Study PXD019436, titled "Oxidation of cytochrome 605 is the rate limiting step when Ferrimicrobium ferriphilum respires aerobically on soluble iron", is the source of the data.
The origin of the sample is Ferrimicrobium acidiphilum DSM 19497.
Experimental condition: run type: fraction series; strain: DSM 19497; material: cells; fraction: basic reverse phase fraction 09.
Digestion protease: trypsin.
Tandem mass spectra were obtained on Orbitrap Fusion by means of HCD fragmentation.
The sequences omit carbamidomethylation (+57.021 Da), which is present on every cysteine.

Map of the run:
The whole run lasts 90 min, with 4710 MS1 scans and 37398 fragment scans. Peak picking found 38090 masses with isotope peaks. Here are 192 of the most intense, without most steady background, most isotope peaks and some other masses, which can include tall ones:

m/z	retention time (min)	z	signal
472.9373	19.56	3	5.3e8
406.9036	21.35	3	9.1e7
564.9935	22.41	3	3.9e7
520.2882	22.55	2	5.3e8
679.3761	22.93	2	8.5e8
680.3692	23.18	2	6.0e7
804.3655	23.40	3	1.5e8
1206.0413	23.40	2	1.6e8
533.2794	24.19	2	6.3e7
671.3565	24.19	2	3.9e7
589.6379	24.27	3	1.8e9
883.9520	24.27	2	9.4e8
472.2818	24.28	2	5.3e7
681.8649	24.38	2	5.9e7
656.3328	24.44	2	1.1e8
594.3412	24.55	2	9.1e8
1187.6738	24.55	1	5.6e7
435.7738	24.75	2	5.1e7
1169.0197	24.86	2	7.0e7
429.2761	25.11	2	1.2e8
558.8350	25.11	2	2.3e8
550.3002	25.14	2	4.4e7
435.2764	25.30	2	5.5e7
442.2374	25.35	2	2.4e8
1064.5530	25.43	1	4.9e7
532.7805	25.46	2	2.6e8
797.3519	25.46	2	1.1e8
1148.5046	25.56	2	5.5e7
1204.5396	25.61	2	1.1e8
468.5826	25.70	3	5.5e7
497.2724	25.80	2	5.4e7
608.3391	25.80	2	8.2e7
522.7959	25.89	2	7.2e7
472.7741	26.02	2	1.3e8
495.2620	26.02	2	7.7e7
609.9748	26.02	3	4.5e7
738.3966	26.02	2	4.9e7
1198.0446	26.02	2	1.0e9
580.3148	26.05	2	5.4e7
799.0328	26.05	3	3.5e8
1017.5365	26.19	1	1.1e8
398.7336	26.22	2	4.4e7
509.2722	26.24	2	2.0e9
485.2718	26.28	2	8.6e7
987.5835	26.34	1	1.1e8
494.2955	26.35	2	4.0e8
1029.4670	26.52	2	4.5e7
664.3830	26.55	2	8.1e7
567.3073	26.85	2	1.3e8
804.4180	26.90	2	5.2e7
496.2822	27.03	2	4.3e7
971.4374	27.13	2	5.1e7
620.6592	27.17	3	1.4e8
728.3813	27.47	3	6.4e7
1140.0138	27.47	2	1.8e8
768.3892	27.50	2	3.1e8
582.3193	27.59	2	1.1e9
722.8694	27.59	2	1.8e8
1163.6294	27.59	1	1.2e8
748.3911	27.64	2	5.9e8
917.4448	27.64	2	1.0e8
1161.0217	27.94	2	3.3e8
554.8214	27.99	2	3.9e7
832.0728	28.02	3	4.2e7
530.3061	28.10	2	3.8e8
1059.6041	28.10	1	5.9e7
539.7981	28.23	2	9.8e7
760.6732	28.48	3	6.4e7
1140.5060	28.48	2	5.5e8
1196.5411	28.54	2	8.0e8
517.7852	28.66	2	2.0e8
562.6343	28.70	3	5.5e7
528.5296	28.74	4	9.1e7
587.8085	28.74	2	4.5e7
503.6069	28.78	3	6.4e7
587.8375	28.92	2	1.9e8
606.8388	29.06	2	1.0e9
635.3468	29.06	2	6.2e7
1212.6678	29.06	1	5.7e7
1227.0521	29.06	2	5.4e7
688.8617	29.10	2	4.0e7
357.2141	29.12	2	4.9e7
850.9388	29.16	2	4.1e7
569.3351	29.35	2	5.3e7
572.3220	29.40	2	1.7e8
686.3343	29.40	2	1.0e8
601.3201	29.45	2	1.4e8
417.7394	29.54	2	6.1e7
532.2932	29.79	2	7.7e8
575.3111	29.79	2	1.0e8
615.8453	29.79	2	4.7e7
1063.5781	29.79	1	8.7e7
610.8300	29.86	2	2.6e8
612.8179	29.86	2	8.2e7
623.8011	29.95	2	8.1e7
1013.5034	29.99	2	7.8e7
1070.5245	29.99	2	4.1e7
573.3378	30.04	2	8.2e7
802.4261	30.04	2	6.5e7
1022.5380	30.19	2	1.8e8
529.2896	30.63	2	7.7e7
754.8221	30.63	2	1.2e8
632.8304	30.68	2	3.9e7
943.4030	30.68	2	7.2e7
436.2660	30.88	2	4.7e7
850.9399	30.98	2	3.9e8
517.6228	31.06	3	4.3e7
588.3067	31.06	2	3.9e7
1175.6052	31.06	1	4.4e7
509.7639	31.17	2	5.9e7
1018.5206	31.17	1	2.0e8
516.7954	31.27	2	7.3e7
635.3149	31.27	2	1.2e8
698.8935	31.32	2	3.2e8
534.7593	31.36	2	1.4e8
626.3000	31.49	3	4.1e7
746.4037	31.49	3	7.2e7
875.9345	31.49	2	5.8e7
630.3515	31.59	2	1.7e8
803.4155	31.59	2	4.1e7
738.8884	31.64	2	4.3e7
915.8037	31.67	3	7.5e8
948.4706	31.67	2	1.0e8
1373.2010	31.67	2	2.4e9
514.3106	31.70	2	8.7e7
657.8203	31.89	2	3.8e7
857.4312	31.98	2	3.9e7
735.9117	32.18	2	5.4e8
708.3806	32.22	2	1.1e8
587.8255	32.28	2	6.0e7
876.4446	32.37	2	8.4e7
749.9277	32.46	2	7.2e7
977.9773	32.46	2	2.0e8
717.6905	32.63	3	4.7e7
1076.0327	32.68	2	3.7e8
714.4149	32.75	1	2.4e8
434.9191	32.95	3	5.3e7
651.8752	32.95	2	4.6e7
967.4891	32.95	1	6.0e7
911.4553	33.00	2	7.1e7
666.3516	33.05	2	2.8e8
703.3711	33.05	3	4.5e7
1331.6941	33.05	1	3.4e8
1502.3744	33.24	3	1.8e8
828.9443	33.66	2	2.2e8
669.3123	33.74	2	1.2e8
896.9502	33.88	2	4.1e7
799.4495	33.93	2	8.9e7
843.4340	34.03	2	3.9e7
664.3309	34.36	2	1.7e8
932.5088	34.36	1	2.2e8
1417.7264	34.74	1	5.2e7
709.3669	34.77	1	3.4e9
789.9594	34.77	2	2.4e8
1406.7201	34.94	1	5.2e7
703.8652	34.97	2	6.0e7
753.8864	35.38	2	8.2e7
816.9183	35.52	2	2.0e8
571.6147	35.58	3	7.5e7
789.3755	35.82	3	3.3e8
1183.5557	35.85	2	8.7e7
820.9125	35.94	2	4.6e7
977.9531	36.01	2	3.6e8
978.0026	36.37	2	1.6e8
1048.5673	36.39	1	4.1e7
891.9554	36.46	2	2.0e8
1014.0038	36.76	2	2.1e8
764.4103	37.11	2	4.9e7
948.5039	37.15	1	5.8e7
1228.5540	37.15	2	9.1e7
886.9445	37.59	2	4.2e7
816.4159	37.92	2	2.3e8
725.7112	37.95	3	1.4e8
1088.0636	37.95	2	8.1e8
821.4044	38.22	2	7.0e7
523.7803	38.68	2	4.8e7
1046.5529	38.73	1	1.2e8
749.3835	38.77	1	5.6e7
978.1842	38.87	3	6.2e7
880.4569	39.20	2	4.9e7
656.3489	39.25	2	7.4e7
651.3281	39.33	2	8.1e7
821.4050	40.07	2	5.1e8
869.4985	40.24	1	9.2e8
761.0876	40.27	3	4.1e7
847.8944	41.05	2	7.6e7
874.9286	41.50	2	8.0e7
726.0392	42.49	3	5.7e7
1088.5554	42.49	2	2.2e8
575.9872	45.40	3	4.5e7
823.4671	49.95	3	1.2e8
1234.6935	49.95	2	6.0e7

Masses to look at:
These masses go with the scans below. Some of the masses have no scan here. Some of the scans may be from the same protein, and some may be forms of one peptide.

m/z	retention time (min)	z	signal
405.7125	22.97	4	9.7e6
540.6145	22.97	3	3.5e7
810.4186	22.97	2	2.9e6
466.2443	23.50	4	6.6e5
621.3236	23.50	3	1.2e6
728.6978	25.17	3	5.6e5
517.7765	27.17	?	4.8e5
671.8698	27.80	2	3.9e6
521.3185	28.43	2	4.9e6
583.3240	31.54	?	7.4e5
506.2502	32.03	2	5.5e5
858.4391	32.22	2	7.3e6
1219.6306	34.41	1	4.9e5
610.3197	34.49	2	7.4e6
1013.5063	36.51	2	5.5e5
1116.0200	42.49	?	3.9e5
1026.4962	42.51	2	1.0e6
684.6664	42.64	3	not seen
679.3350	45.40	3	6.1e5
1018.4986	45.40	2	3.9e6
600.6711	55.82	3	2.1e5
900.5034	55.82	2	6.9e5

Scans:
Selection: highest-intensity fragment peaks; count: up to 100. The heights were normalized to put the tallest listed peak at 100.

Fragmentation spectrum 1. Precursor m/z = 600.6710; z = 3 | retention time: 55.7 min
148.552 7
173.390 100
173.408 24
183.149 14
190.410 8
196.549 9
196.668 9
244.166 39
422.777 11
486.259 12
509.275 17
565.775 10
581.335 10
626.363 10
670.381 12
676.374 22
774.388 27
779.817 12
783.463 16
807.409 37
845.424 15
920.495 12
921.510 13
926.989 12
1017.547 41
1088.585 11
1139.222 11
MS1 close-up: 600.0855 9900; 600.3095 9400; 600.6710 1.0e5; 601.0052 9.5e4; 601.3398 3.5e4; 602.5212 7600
Annotated peaks: 244.166 (y2) | 676.374 (y6) | 807.409 (y7) | 920.495 (y8) | 1017.547 (y9) | 509.275 (y9++) | 1088.585 (y10) | 486.259 (b5) | 783.463 (b8) | 581.335 (b6-H2O)
Leading candidate: LDASVLLAPIMGFIDPK, probability 0.90
Source protein: Trehalase (FEAC_05640, A0A0D8FX71)

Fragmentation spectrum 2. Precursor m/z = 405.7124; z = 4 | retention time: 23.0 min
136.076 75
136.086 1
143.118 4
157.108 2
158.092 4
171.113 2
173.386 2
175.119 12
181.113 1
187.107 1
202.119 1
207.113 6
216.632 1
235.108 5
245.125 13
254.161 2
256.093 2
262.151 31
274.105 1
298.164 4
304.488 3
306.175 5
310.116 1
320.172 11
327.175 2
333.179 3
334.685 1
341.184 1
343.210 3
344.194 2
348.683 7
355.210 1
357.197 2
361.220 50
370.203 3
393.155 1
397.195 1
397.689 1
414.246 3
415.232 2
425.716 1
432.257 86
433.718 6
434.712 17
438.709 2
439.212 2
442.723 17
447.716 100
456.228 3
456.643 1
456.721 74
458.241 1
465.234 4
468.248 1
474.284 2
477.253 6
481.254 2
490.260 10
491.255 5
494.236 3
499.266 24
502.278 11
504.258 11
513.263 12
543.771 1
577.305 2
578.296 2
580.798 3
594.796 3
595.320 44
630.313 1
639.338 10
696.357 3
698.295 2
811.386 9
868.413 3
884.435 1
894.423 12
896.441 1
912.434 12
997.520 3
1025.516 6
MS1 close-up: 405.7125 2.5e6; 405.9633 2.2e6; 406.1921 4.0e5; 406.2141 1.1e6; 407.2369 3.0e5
Annotated peaks: 175.119 (y1) | 262.151 (y2) | 361.220 (y3) | 181.113 (y3++) | 432.257 (y4) | 216.632 (y4++) | 595.320 (y5) | 298.164 (y5++) | 491.255 (y9++) | 456.228 (y12+++) | 254.161 (b2) | 355.210 (b3) | 502.278 (b4) | 639.338 (b5) | 320.172 (b5++) | 696.357 (b6) | 348.683 (b6++) | 811.386 (b7) | 912.434 (b8) | 456.721 (b8++) | 1025.516 (b9) | 513.263 (b9++) | 594.796 (b10++) | 630.313 (b11++) | 157.108 (y1-H2O) | 158.092 (y1-NH3) | 245.125 (y2-NH3) | 343.210 (y3-H2O) | 344.194 (y3-NH3) | 414.246 (y4-H2O) | 415.232 (y4-NH3) | 577.305 (y5-H2O) | 578.296 (y5-NH3) | 397.195 (b7-H2O++) | 894.423 (b8-H2O) | 447.716 (b8-H2O++) | 504.258 (b9-H2O++) | 474.284 (a4) | 884.435 (a8) | 997.520 (a9) | 143.118 (internal-AV-CO) | 171.113 (internal-AV) | 187.107 (internal-VS) | 207.113 (internal-YA-CO) | 235.108 (internal-YA) | 256.093 (internal-GDT-H2O) | 274.105 (internal-GDT) | 310.116 (internal-HGD) | 136.076 (Y immonium)
Leading candidate: RPTFHGDTIYAVSR, probability 0.99
Source protein: Bifunctional protein PaaZ (paaZ1, A0A0D8FY10)

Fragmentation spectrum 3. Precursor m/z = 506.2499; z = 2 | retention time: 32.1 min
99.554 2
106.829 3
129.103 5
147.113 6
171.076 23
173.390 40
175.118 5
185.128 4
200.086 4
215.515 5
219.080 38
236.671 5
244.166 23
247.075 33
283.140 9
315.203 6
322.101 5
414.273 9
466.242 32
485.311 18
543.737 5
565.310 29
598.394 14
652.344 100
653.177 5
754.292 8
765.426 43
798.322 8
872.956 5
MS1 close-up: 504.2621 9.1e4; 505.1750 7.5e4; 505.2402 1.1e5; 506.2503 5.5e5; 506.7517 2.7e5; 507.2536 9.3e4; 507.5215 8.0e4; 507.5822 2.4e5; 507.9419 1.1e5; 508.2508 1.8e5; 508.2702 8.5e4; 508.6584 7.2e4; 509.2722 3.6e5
Annotated peaks: 175.118 (y1) | 466.242 (y4) | 565.310 (y5) | 652.344 (y6) | 765.426 (y7) | 247.075 (b2) | 219.080 (a2)
Leading candidate: DMISVGSFR, probability 0.99
Source protein: Trehalase (FEAC_05640, A0A0D8FX71)

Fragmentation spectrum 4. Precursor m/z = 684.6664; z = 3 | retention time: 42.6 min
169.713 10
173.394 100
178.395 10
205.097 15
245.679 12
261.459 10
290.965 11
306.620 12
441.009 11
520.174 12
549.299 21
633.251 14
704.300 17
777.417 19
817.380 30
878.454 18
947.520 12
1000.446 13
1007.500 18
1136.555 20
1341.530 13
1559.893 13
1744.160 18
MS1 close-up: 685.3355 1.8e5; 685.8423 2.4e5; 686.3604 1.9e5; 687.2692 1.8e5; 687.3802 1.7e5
Annotated peaks: 549.299 (y5) | 777.417 (y7) | 878.454 (y8) | 1007.500 (y9) | 1136.555 (y10) | 520.174 (b5) | 633.251 (b6) | 704.300 (b7) | 817.380 (b8)
Leading candidate: ADM(+15.99)DALALVEETDLPFASK, probability 0.99
Source protein: Putative hydrolase YxeP (yxeP, A0A0D8FXT0)

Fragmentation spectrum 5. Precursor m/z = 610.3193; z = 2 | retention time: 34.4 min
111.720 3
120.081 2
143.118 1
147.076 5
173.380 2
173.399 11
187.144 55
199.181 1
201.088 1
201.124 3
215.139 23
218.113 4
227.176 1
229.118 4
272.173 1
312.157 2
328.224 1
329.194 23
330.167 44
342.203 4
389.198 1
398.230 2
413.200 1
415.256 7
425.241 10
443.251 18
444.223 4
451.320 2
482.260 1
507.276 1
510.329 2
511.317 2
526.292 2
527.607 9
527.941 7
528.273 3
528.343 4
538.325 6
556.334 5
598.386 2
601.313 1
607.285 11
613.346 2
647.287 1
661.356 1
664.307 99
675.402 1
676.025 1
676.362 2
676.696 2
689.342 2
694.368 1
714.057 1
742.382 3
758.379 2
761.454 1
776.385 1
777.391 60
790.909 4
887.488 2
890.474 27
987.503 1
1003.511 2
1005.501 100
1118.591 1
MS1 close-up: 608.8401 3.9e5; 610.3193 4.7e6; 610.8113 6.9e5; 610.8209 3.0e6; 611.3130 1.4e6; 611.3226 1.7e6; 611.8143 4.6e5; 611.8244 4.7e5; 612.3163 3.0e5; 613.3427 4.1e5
Annotated peaks: 272.173 (y2) | 329.194 (y3) | 444.223 (y4) | 607.285 (y5) | 664.307 (y6) | 777.391 (y7) | 389.198 (y7++) | 890.474 (y8) | 1005.501 (y9) | 1118.591 (y10) | 215.139 (b2) | 330.167 (b3) | 443.251 (b4) | 556.334 (b5) | 312.157 (b3-H2O) | 425.241 (b4-H2O) | 538.325 (b5-H2O) | 187.144 (a2) | 415.256 (a4) | 528.343 (a5) | 601.313 (prec-H2O++) | 199.181 (internal-LL-CO) | 201.124 (internal-LD-CO) | 227.176 (internal-LL) | 229.118 (internal-LD) | 342.203 (internal-LDL)
Leading candidate: TLDLLGYDGPR, probability 0.99
Source protein: Trehalase (FEAC_05640, A0A0D8FX71)

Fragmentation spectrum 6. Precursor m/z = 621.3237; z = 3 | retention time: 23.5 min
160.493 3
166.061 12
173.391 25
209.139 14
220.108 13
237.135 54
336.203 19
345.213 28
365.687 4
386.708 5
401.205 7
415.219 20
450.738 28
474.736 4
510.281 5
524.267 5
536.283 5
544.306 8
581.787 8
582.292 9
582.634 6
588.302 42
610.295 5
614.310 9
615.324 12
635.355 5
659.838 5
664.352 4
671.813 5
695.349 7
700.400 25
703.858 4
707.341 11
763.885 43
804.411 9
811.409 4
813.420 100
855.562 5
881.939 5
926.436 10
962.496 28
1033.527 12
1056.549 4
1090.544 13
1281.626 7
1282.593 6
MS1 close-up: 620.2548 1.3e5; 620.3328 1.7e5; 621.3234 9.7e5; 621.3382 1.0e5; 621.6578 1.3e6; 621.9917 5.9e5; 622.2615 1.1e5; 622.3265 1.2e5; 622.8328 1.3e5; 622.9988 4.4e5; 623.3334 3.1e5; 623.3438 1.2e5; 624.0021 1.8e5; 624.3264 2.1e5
Annotated peaks: 345.213 (y3) | 544.306 (y5) | 700.400 (y7) | 962.496 (y9) | 1033.527 (y10) | 1090.544 (y11) | 614.310 (y12++) | 707.341 (y14++) | 763.885 (y15++) | 813.420 (y16++) | 881.939 (y17++) | 588.302 (y17+++) | 237.135 (b2) | 336.203 (b3) | 635.355 (b6) | 386.708 (b7++) | 415.219 (b8++) | 450.738 (b9++) | 524.267 (b10++) | 581.787 (b11++) | 610.295 (b12++) | 659.838 (b13++) | 695.349 (b14++) | 804.411 (y16-H2O++) | 209.139 (a2) | 615.324 (prec-H2O+++) | 582.292 (b11++ M+1)
Leading candidate: VHVLADHGAFN(+0.98)GVAQPTK, probability 0.98
Source protein: Carbon monoxide dehydrogenase large chain (cutL2, A0A0D8FV27)

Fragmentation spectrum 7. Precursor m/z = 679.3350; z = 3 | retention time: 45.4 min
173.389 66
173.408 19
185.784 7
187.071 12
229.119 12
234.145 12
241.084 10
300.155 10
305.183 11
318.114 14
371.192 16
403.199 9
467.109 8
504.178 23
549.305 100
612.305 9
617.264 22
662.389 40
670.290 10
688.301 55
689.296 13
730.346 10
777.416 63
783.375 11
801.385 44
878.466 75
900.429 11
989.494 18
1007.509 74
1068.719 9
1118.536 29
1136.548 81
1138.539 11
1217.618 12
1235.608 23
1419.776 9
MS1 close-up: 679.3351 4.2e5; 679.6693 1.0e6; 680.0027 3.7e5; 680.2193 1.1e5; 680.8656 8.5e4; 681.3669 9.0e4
Compared with scan 4, the neutral mass is about 15.99 Da lighter. Shared peaks include that scan's y5, y7, y8, y9 and y10. Moved by the same mass: that scan's b5 to 504.178, b6 to 617.264, b7 to 688.301, b8 to 801.385.
Annotated peaks: 234.145 (y2) | 305.183 (y3) | 549.305 (y5) | 662.389 (y6) | 777.416 (y7) | 878.466 (y8) | 1007.509 (y9) | 1136.548 (y10) | 187.071 (b2) | 318.114 (b3) | 504.178 (b5) | 617.264 (b6) | 688.301 (b7) | 801.385 (b8) | 989.494 (y9-H2O) | 1118.536 (y10-H2O) | 1217.618 (y11-H2O) | 670.290 (b7-H2O) | 783.375 (b8-H2O) | 229.119 (internal-VE) | 300.155 (internal-DAL) | 371.192 (internal-DALA) | 403.199 (internal-PFAS)
Leading candidate: ADMDALALVEETDLPFASK, probability 0.99
Source protein: Putative hydrolase YxeP (yxeP, A0A0D8FXT0)

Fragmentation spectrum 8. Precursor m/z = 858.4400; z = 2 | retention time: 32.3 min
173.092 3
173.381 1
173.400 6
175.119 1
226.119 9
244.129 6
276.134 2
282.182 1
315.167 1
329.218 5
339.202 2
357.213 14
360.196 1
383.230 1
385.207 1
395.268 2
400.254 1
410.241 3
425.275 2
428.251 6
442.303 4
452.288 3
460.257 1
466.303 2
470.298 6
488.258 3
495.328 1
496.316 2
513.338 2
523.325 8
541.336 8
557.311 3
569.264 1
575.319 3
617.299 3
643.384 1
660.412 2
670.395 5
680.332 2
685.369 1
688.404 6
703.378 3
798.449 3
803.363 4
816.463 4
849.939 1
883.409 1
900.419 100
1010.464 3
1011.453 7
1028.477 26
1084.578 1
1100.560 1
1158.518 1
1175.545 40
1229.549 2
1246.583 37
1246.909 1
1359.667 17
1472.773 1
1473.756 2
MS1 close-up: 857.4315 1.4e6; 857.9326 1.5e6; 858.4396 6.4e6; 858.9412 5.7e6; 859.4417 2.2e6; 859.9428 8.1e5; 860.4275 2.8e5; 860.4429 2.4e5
Annotated peaks: 175.119 (y1) | 360.196 (y4) | 488.258 (y6) | 617.299 (y7) | 803.363 (y9) | 900.419 (y10) | 1028.477 (y11) | 1175.545 (y12) | 1246.583 (y13) | 1359.667 (y14) | 680.332 (y14++) | 244.129 (b3) | 357.213 (b4) | 470.298 (b5) | 541.336 (b6) | 688.404 (b7) | 816.463 (b8) | 1010.464 (y11-H2O) | 1011.453 (y11-NH3) | 1158.518 (y12-NH3) | 1229.549 (y13-NH3) | 226.119 (b3-H2O) | 339.202 (b4-H2O) | 452.288 (b5-H2O) | 523.325 (b6-H2O) | 670.395 (b7-H2O) | 798.449 (b8-H2O) | 329.218 (a4) | 442.303 (a5) | 513.338 (a6) | 660.412 (a7) | 276.134 (internal-FQ) | 460.257 (internal-LAFQ)
Leading candidate: GSVILAFQPGEEGAGGAR, probability 0.99
Source protein: Putative hydrolase YxeP (yxeP, A0A0D8FXT0)

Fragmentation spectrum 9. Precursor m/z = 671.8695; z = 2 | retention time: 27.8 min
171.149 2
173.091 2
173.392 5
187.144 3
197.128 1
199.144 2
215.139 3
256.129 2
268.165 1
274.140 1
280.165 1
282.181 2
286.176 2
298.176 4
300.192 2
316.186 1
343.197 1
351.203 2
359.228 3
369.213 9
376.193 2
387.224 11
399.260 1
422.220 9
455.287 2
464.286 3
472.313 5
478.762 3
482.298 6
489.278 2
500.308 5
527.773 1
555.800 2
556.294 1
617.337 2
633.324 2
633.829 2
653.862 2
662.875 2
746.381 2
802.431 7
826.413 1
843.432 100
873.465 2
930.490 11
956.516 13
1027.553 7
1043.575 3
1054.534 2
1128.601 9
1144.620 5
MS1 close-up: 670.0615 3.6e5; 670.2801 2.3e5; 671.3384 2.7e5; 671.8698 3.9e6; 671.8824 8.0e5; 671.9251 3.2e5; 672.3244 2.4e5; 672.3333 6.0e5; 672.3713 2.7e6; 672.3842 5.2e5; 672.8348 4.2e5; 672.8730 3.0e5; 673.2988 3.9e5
Annotated peaks: 376.193 (y4) | 489.278 (y5) | 617.337 (y6) | 746.381 (y7) | 843.432 (y8) | 422.220 (y8++) | 956.516 (y9) | 478.762 (y9++) | 1027.553 (y10) | 1128.601 (y11) | 215.139 (b2) | 316.186 (b3) | 387.224 (b4) | 500.308 (b5) | 826.413 (y8-NH3) | 555.800 (y11-H2O++) | 556.294 (y11-NH3++) | 197.128 (b2-H2O) | 298.176 (b3-H2O) | 369.213 (b4-H2O) | 482.298 (b5-H2O) | 187.144 (a2) | 359.228 (a4) | 472.313 (a5) | 173.091 (internal-TA) | 256.129 (internal-TTA-H2O) | 268.165 (internal-TAL-H2O) | 274.140 (internal-TTA) | 282.181 (internal-ALP) | 286.176 (internal-TAL)
Leading candidate: LTTALPEQIGGSR, probability 0.99
Source protein: Trehalase (FEAC_05640, A0A0D8FX71)

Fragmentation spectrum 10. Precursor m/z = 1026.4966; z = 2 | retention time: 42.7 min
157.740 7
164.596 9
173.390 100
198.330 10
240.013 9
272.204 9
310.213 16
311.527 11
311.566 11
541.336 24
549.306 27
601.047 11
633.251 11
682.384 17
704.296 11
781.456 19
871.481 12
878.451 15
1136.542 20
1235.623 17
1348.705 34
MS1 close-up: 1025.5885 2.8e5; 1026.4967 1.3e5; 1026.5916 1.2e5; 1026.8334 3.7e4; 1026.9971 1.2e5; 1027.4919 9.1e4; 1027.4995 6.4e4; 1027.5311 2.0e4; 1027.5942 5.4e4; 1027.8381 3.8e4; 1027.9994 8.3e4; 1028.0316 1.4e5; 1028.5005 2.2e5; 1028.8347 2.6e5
Same neutral mass as scan 4, at another charge and at about the same time. Recurring here: scan 4's b6, b7, y5 and y10.
Annotated peaks: 549.306 (y5) | 1136.542 (y10) | 1235.623 (y11) | 1348.705 (y12) | 633.251 (b6) | 704.296 (b7)
Leading candidate: ADM(+15.99)DALALVEETDLPFASK, probability 0.90
Source protein: Putative hydrolase YxeP (yxeP, A0A0D8FXT0)

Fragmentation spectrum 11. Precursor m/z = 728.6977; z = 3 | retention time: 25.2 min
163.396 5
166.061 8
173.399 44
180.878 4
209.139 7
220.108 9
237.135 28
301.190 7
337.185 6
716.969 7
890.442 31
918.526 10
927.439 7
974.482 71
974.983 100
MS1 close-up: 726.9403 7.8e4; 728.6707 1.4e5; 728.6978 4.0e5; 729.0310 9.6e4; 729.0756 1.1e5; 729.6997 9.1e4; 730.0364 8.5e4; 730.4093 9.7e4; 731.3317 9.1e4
Annotated peaks: 918.526 (y9) | 890.442 (y17++) | 974.482 (y19++) | 237.135 (b2) | 209.139 (a2) | 974.983 (y19++ M+1)
Leading candidate: VHPAPMETCGSVASLDKVTGK, probability 0.60
Source protein: Carbon monoxide dehydrogenase large chain (cutL2, A0A0D8FV27), if the peptide is right

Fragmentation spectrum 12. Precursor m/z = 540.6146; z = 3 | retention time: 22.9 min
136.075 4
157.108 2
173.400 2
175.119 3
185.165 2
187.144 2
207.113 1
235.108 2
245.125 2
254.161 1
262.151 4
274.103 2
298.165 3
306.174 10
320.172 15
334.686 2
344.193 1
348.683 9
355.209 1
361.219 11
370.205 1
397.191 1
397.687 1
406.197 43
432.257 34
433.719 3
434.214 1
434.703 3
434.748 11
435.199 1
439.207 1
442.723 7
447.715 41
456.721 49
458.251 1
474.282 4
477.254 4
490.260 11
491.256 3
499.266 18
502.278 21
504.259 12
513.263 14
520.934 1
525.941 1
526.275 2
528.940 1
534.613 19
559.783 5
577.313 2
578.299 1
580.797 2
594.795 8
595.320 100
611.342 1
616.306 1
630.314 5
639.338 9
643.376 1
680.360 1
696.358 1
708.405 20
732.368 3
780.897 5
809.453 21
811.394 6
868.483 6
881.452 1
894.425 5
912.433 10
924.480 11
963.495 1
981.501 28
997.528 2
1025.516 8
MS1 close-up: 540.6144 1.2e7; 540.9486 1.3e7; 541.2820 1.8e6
Same neutral mass as scan 2, in a different charge state and at about the same time. The peaks in common include that scan's b11++, y1, y2, y3, y4, y5, y5++ and y9++.
Annotated peaks: 175.119 (y1) | 262.151 (y2) | 361.219 (y3) | 432.257 (y4) | 595.320 (y5) | 298.165 (y5++) | 708.405 (y6) | 809.453 (y7) | 924.480 (y8) | 981.501 (y9) | 491.256 (y9++) | 559.783 (y10++) | 732.368 (y13++) | 254.161 (b2) | 355.209 (b3) | 502.278 (b4) | 639.338 (b5) | 320.172 (b5++) | 696.358 (b6) | 348.683 (b6++) | 406.197 (b7++) | 912.433 (b8) | 456.721 (b8++) | 1025.516 (b9) | 513.263 (b9++) | 594.795 (b10++) | 630.314 (b11++) | 157.108 (y1-H2O) | 245.125 (y2-NH3) | 344.193 (y3-NH3) | 577.313 (y5-H2O) | 578.299 (y5-NH3) | 963.495 (y9-H2O) | 397.191 (b7-H2O++) | 397.687 (b7-NH3++) | 894.425 (b8-H2O) | 447.715 (b8-H2O++) | 504.259 (b9-H2O++) | 474.282 (a4) | 611.342 (a5) | 997.528 (a9) | 534.613 (prec-H2O+++) | 207.113 (internal-YA-CO) | 235.108 (internal-YA) | 274.103 (internal-GDT) | 136.075 (Y immonium)
Leading candidate: RPTFHGDTIYAVSR, probability 0.99
Source protein: Bifunctional protein PaaZ (paaZ1, A0A0D8FY10)

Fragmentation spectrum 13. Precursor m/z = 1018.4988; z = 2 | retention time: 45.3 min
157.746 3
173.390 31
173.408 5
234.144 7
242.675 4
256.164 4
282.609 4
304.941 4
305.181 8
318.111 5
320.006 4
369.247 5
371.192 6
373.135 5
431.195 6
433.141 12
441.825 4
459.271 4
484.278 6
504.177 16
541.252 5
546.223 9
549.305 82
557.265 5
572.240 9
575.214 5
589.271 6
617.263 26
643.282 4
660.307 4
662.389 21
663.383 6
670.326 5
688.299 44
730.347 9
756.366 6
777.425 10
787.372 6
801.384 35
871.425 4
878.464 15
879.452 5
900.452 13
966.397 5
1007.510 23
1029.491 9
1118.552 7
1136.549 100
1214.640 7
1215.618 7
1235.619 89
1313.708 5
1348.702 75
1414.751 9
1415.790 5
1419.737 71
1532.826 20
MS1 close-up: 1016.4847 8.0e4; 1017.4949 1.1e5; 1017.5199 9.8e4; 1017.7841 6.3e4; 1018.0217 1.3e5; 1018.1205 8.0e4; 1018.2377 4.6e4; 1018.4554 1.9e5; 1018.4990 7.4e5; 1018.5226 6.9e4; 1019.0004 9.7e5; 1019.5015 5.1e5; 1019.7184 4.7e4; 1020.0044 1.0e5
Same neutral mass as scan 7, in a different charge state and at about the same time. Shared peaks include that scan's b8, y2, y3, y5, y6, y8, y9 and y10.
Annotated peaks: 234.144 (y2) | 305.181 (y3) | 549.305 (y5) | 662.389 (y6) | 878.464 (y8) | 1007.510 (y9) | 1136.549 (y10) | 1235.619 (y11) | 1348.702 (y12) | 1419.737 (y13) | 1532.826 (y14) | 318.111 (b3) | 433.141 (b4) | 504.177 (b5) | 617.263 (b6) | 688.299 (b7) | 801.384 (b8) | 900.452 (b9) | 1029.491 (b10) | 589.271 (a6) | 660.307 (a7) | 256.164 (internal-ALA) | 371.192 (internal-DALA) | 431.195 (internal-MDAL)
Leading candidate: ADMDALALVEETDLPFASK, probability 0.99
Source protein: Putative hydrolase YxeP (yxeP, A0A0D8FXT0)

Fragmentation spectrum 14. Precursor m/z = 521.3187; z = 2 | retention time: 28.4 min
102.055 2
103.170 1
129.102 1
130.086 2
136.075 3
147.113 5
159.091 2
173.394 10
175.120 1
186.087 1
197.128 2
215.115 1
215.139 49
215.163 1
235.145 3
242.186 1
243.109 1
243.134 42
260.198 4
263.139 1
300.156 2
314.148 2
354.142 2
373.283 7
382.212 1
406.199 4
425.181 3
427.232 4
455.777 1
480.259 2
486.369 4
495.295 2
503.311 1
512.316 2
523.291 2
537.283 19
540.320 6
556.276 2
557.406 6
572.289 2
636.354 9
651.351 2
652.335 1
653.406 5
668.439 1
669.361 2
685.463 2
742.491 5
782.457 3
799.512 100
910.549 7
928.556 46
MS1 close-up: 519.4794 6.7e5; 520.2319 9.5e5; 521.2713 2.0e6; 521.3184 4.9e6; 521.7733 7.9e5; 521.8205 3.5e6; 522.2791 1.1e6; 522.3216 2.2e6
Annotated peaks: 147.113 (y1) | 260.198 (y2) | 373.283 (y3) | 486.369 (y4) | 557.406 (y5) | 685.463 (y6) | 742.491 (y7) | 799.512 (y8) | 928.556 (y9) | 243.134 (b2) | 300.156 (b3) | 556.276 (b6) | 669.361 (b7) | 782.457 (b8) | 129.102 (y1-H2O) | 130.086 (y1-NH3) | 242.186 (y2-H2O) | 668.439 (y6-NH3) | 910.549 (y9-H2O) | 455.777 (y9-H2O++) | 651.351 (b7-H2O) | 652.335 (b7-NH3) | 215.139 (a2) | 512.316 (prec-H2O++) | 186.087 (internal-GQ) | 243.109 (internal-GGQ) | 314.148 (internal-GGQA) | 102.055 (E immonium)
Leading candidate: IEGGQALLLK, probability 0.99
Source protein: SsrA-binding protein (smpB, A0A0D8FUX3)

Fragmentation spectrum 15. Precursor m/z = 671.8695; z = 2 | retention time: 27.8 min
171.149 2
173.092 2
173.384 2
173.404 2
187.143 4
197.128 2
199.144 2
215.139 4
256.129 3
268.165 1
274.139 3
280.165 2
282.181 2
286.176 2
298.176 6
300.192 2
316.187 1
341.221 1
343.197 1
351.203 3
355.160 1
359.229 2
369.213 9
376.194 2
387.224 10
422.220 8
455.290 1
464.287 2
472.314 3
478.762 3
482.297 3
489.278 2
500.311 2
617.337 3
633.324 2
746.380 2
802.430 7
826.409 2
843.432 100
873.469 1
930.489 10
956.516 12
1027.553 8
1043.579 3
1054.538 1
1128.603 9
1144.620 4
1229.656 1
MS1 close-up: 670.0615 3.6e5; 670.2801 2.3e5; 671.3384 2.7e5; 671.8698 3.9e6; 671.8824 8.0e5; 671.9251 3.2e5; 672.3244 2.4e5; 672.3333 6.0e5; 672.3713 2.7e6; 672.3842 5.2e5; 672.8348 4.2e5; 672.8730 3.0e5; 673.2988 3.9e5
Same precursor as scan 9 and at about the same time. The peaks in common include that scan's y6, y7, y8, y8++, y9, y9++, y10 and y11.
Annotated peaks: 376.194 (y4) | 489.278 (y5) | 617.337 (y6) | 746.380 (y7) | 843.432 (y8) | 422.220 (y8++) | 956.516 (y9) | 478.762 (y9++) | 1027.553 (y10) | 1128.603 (y11) | 1229.656 (y12) | 215.139 (b2) | 316.187 (b3) | 387.224 (b4) | 500.311 (b5) | 826.409 (y8-NH3) | 197.128 (b2-H2O) | 298.176 (b3-H2O) | 369.213 (b4-H2O) | 482.297 (b5-H2O) | 187.143 (a2) | 359.229 (a4) | 472.314 (a5) | 173.092 (internal-TA) | 256.129 (internal-TTA-H2O) | 268.165 (internal-TAL-H2O) | 274.139 (internal-TTA) | 282.181 (internal-ALP) | 286.176 (internal-TAL) | 355.160 (internal-PEQ)
Leading candidate: LTTALPEQIGGSR, probability 0.99
Source protein: Trehalase (FEAC_05640, A0A0D8FX71)

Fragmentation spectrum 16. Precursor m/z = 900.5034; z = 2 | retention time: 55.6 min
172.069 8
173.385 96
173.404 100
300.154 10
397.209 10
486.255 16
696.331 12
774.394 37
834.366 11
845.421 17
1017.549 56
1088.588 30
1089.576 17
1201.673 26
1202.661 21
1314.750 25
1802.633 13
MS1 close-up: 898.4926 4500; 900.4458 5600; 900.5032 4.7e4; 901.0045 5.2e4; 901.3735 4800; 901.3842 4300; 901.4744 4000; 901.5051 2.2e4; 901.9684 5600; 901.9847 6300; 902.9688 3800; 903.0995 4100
The same neutral mass as scan 1, in a different charge state and at about the same time. The peaks in common include scan 1's b5, y9 and y10.
Annotated peaks: 1017.549 (y9) | 1088.588 (y10) | 1201.673 (y11) | 1314.750 (y12) | 300.154 (b3) | 486.255 (b5)
Leading candidate: LDASVLLAPIMGFIDPK, probability 0.90
Source protein: Trehalase (FEAC_05640, A0A0D8FX71)

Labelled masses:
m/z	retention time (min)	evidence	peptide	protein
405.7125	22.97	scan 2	RPTFHGDTIYAVSR	paaZ1
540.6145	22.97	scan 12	RPTFHGDTIYAVSR	paaZ1
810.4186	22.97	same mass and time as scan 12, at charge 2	RPTFHGDTIYAVSR	paaZ1
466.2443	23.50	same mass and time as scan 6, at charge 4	VHVLADHGAFN(+0.98)GVAQPTK	cutL2
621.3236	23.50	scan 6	VHVLADHGAFN(+0.98)GVAQPTK	cutL2
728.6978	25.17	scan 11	VHPAPMETCGSVASLDKVTGK (uncertain)	cutL2, if the peptide is right
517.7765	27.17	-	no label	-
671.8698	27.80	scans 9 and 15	LTTALPEQIGGSR	Trehalase (A0A0D8FX71)
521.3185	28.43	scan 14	IEGGQALLLK	smpB
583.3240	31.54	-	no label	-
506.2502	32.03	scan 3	DMISVGSFR	Trehalase (A0A0D8FX71)
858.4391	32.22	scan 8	GSVILAFQPGEEGAGGAR	yxeP
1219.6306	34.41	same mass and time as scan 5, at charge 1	TLDLLGYDGPR	Trehalase (A0A0D8FX71)
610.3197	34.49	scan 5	TLDLLGYDGPR	Trehalase (A0A0D8FX71)
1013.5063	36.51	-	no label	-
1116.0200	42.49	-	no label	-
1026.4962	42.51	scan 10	ADM(+15.99)DALALVEETDLPFASK	yxeP
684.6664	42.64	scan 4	ADM(+15.99)DALALVEETDLPFASK	yxeP
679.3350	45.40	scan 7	ADMDALALVEETDLPFASK	yxeP
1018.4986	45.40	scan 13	ADMDALALVEETDLPFASK	yxeP
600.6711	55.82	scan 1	LDASVLLAPIMGFIDPK	Trehalase (A0A0D8FX71)
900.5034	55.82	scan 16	LDASVLLAPIMGFIDPK	Trehalase (A0A0D8FX71)

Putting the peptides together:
- Scans 1, 3, 5, 9, 15 and 16: 4 peptides of Trehalase (FEAC_05640, A0A0D8FX71). These scans cover residues 158-166, 243-255, 415-425 and 460-476 of its 595 residues.
- Scans 4, 7, 8, 10 and 13: 2 peptides of Putative hydrolase YxeP (yxeP, A0A0D8FXT0). These scans cover residues 81-99 and 132-149 of its 394 residues.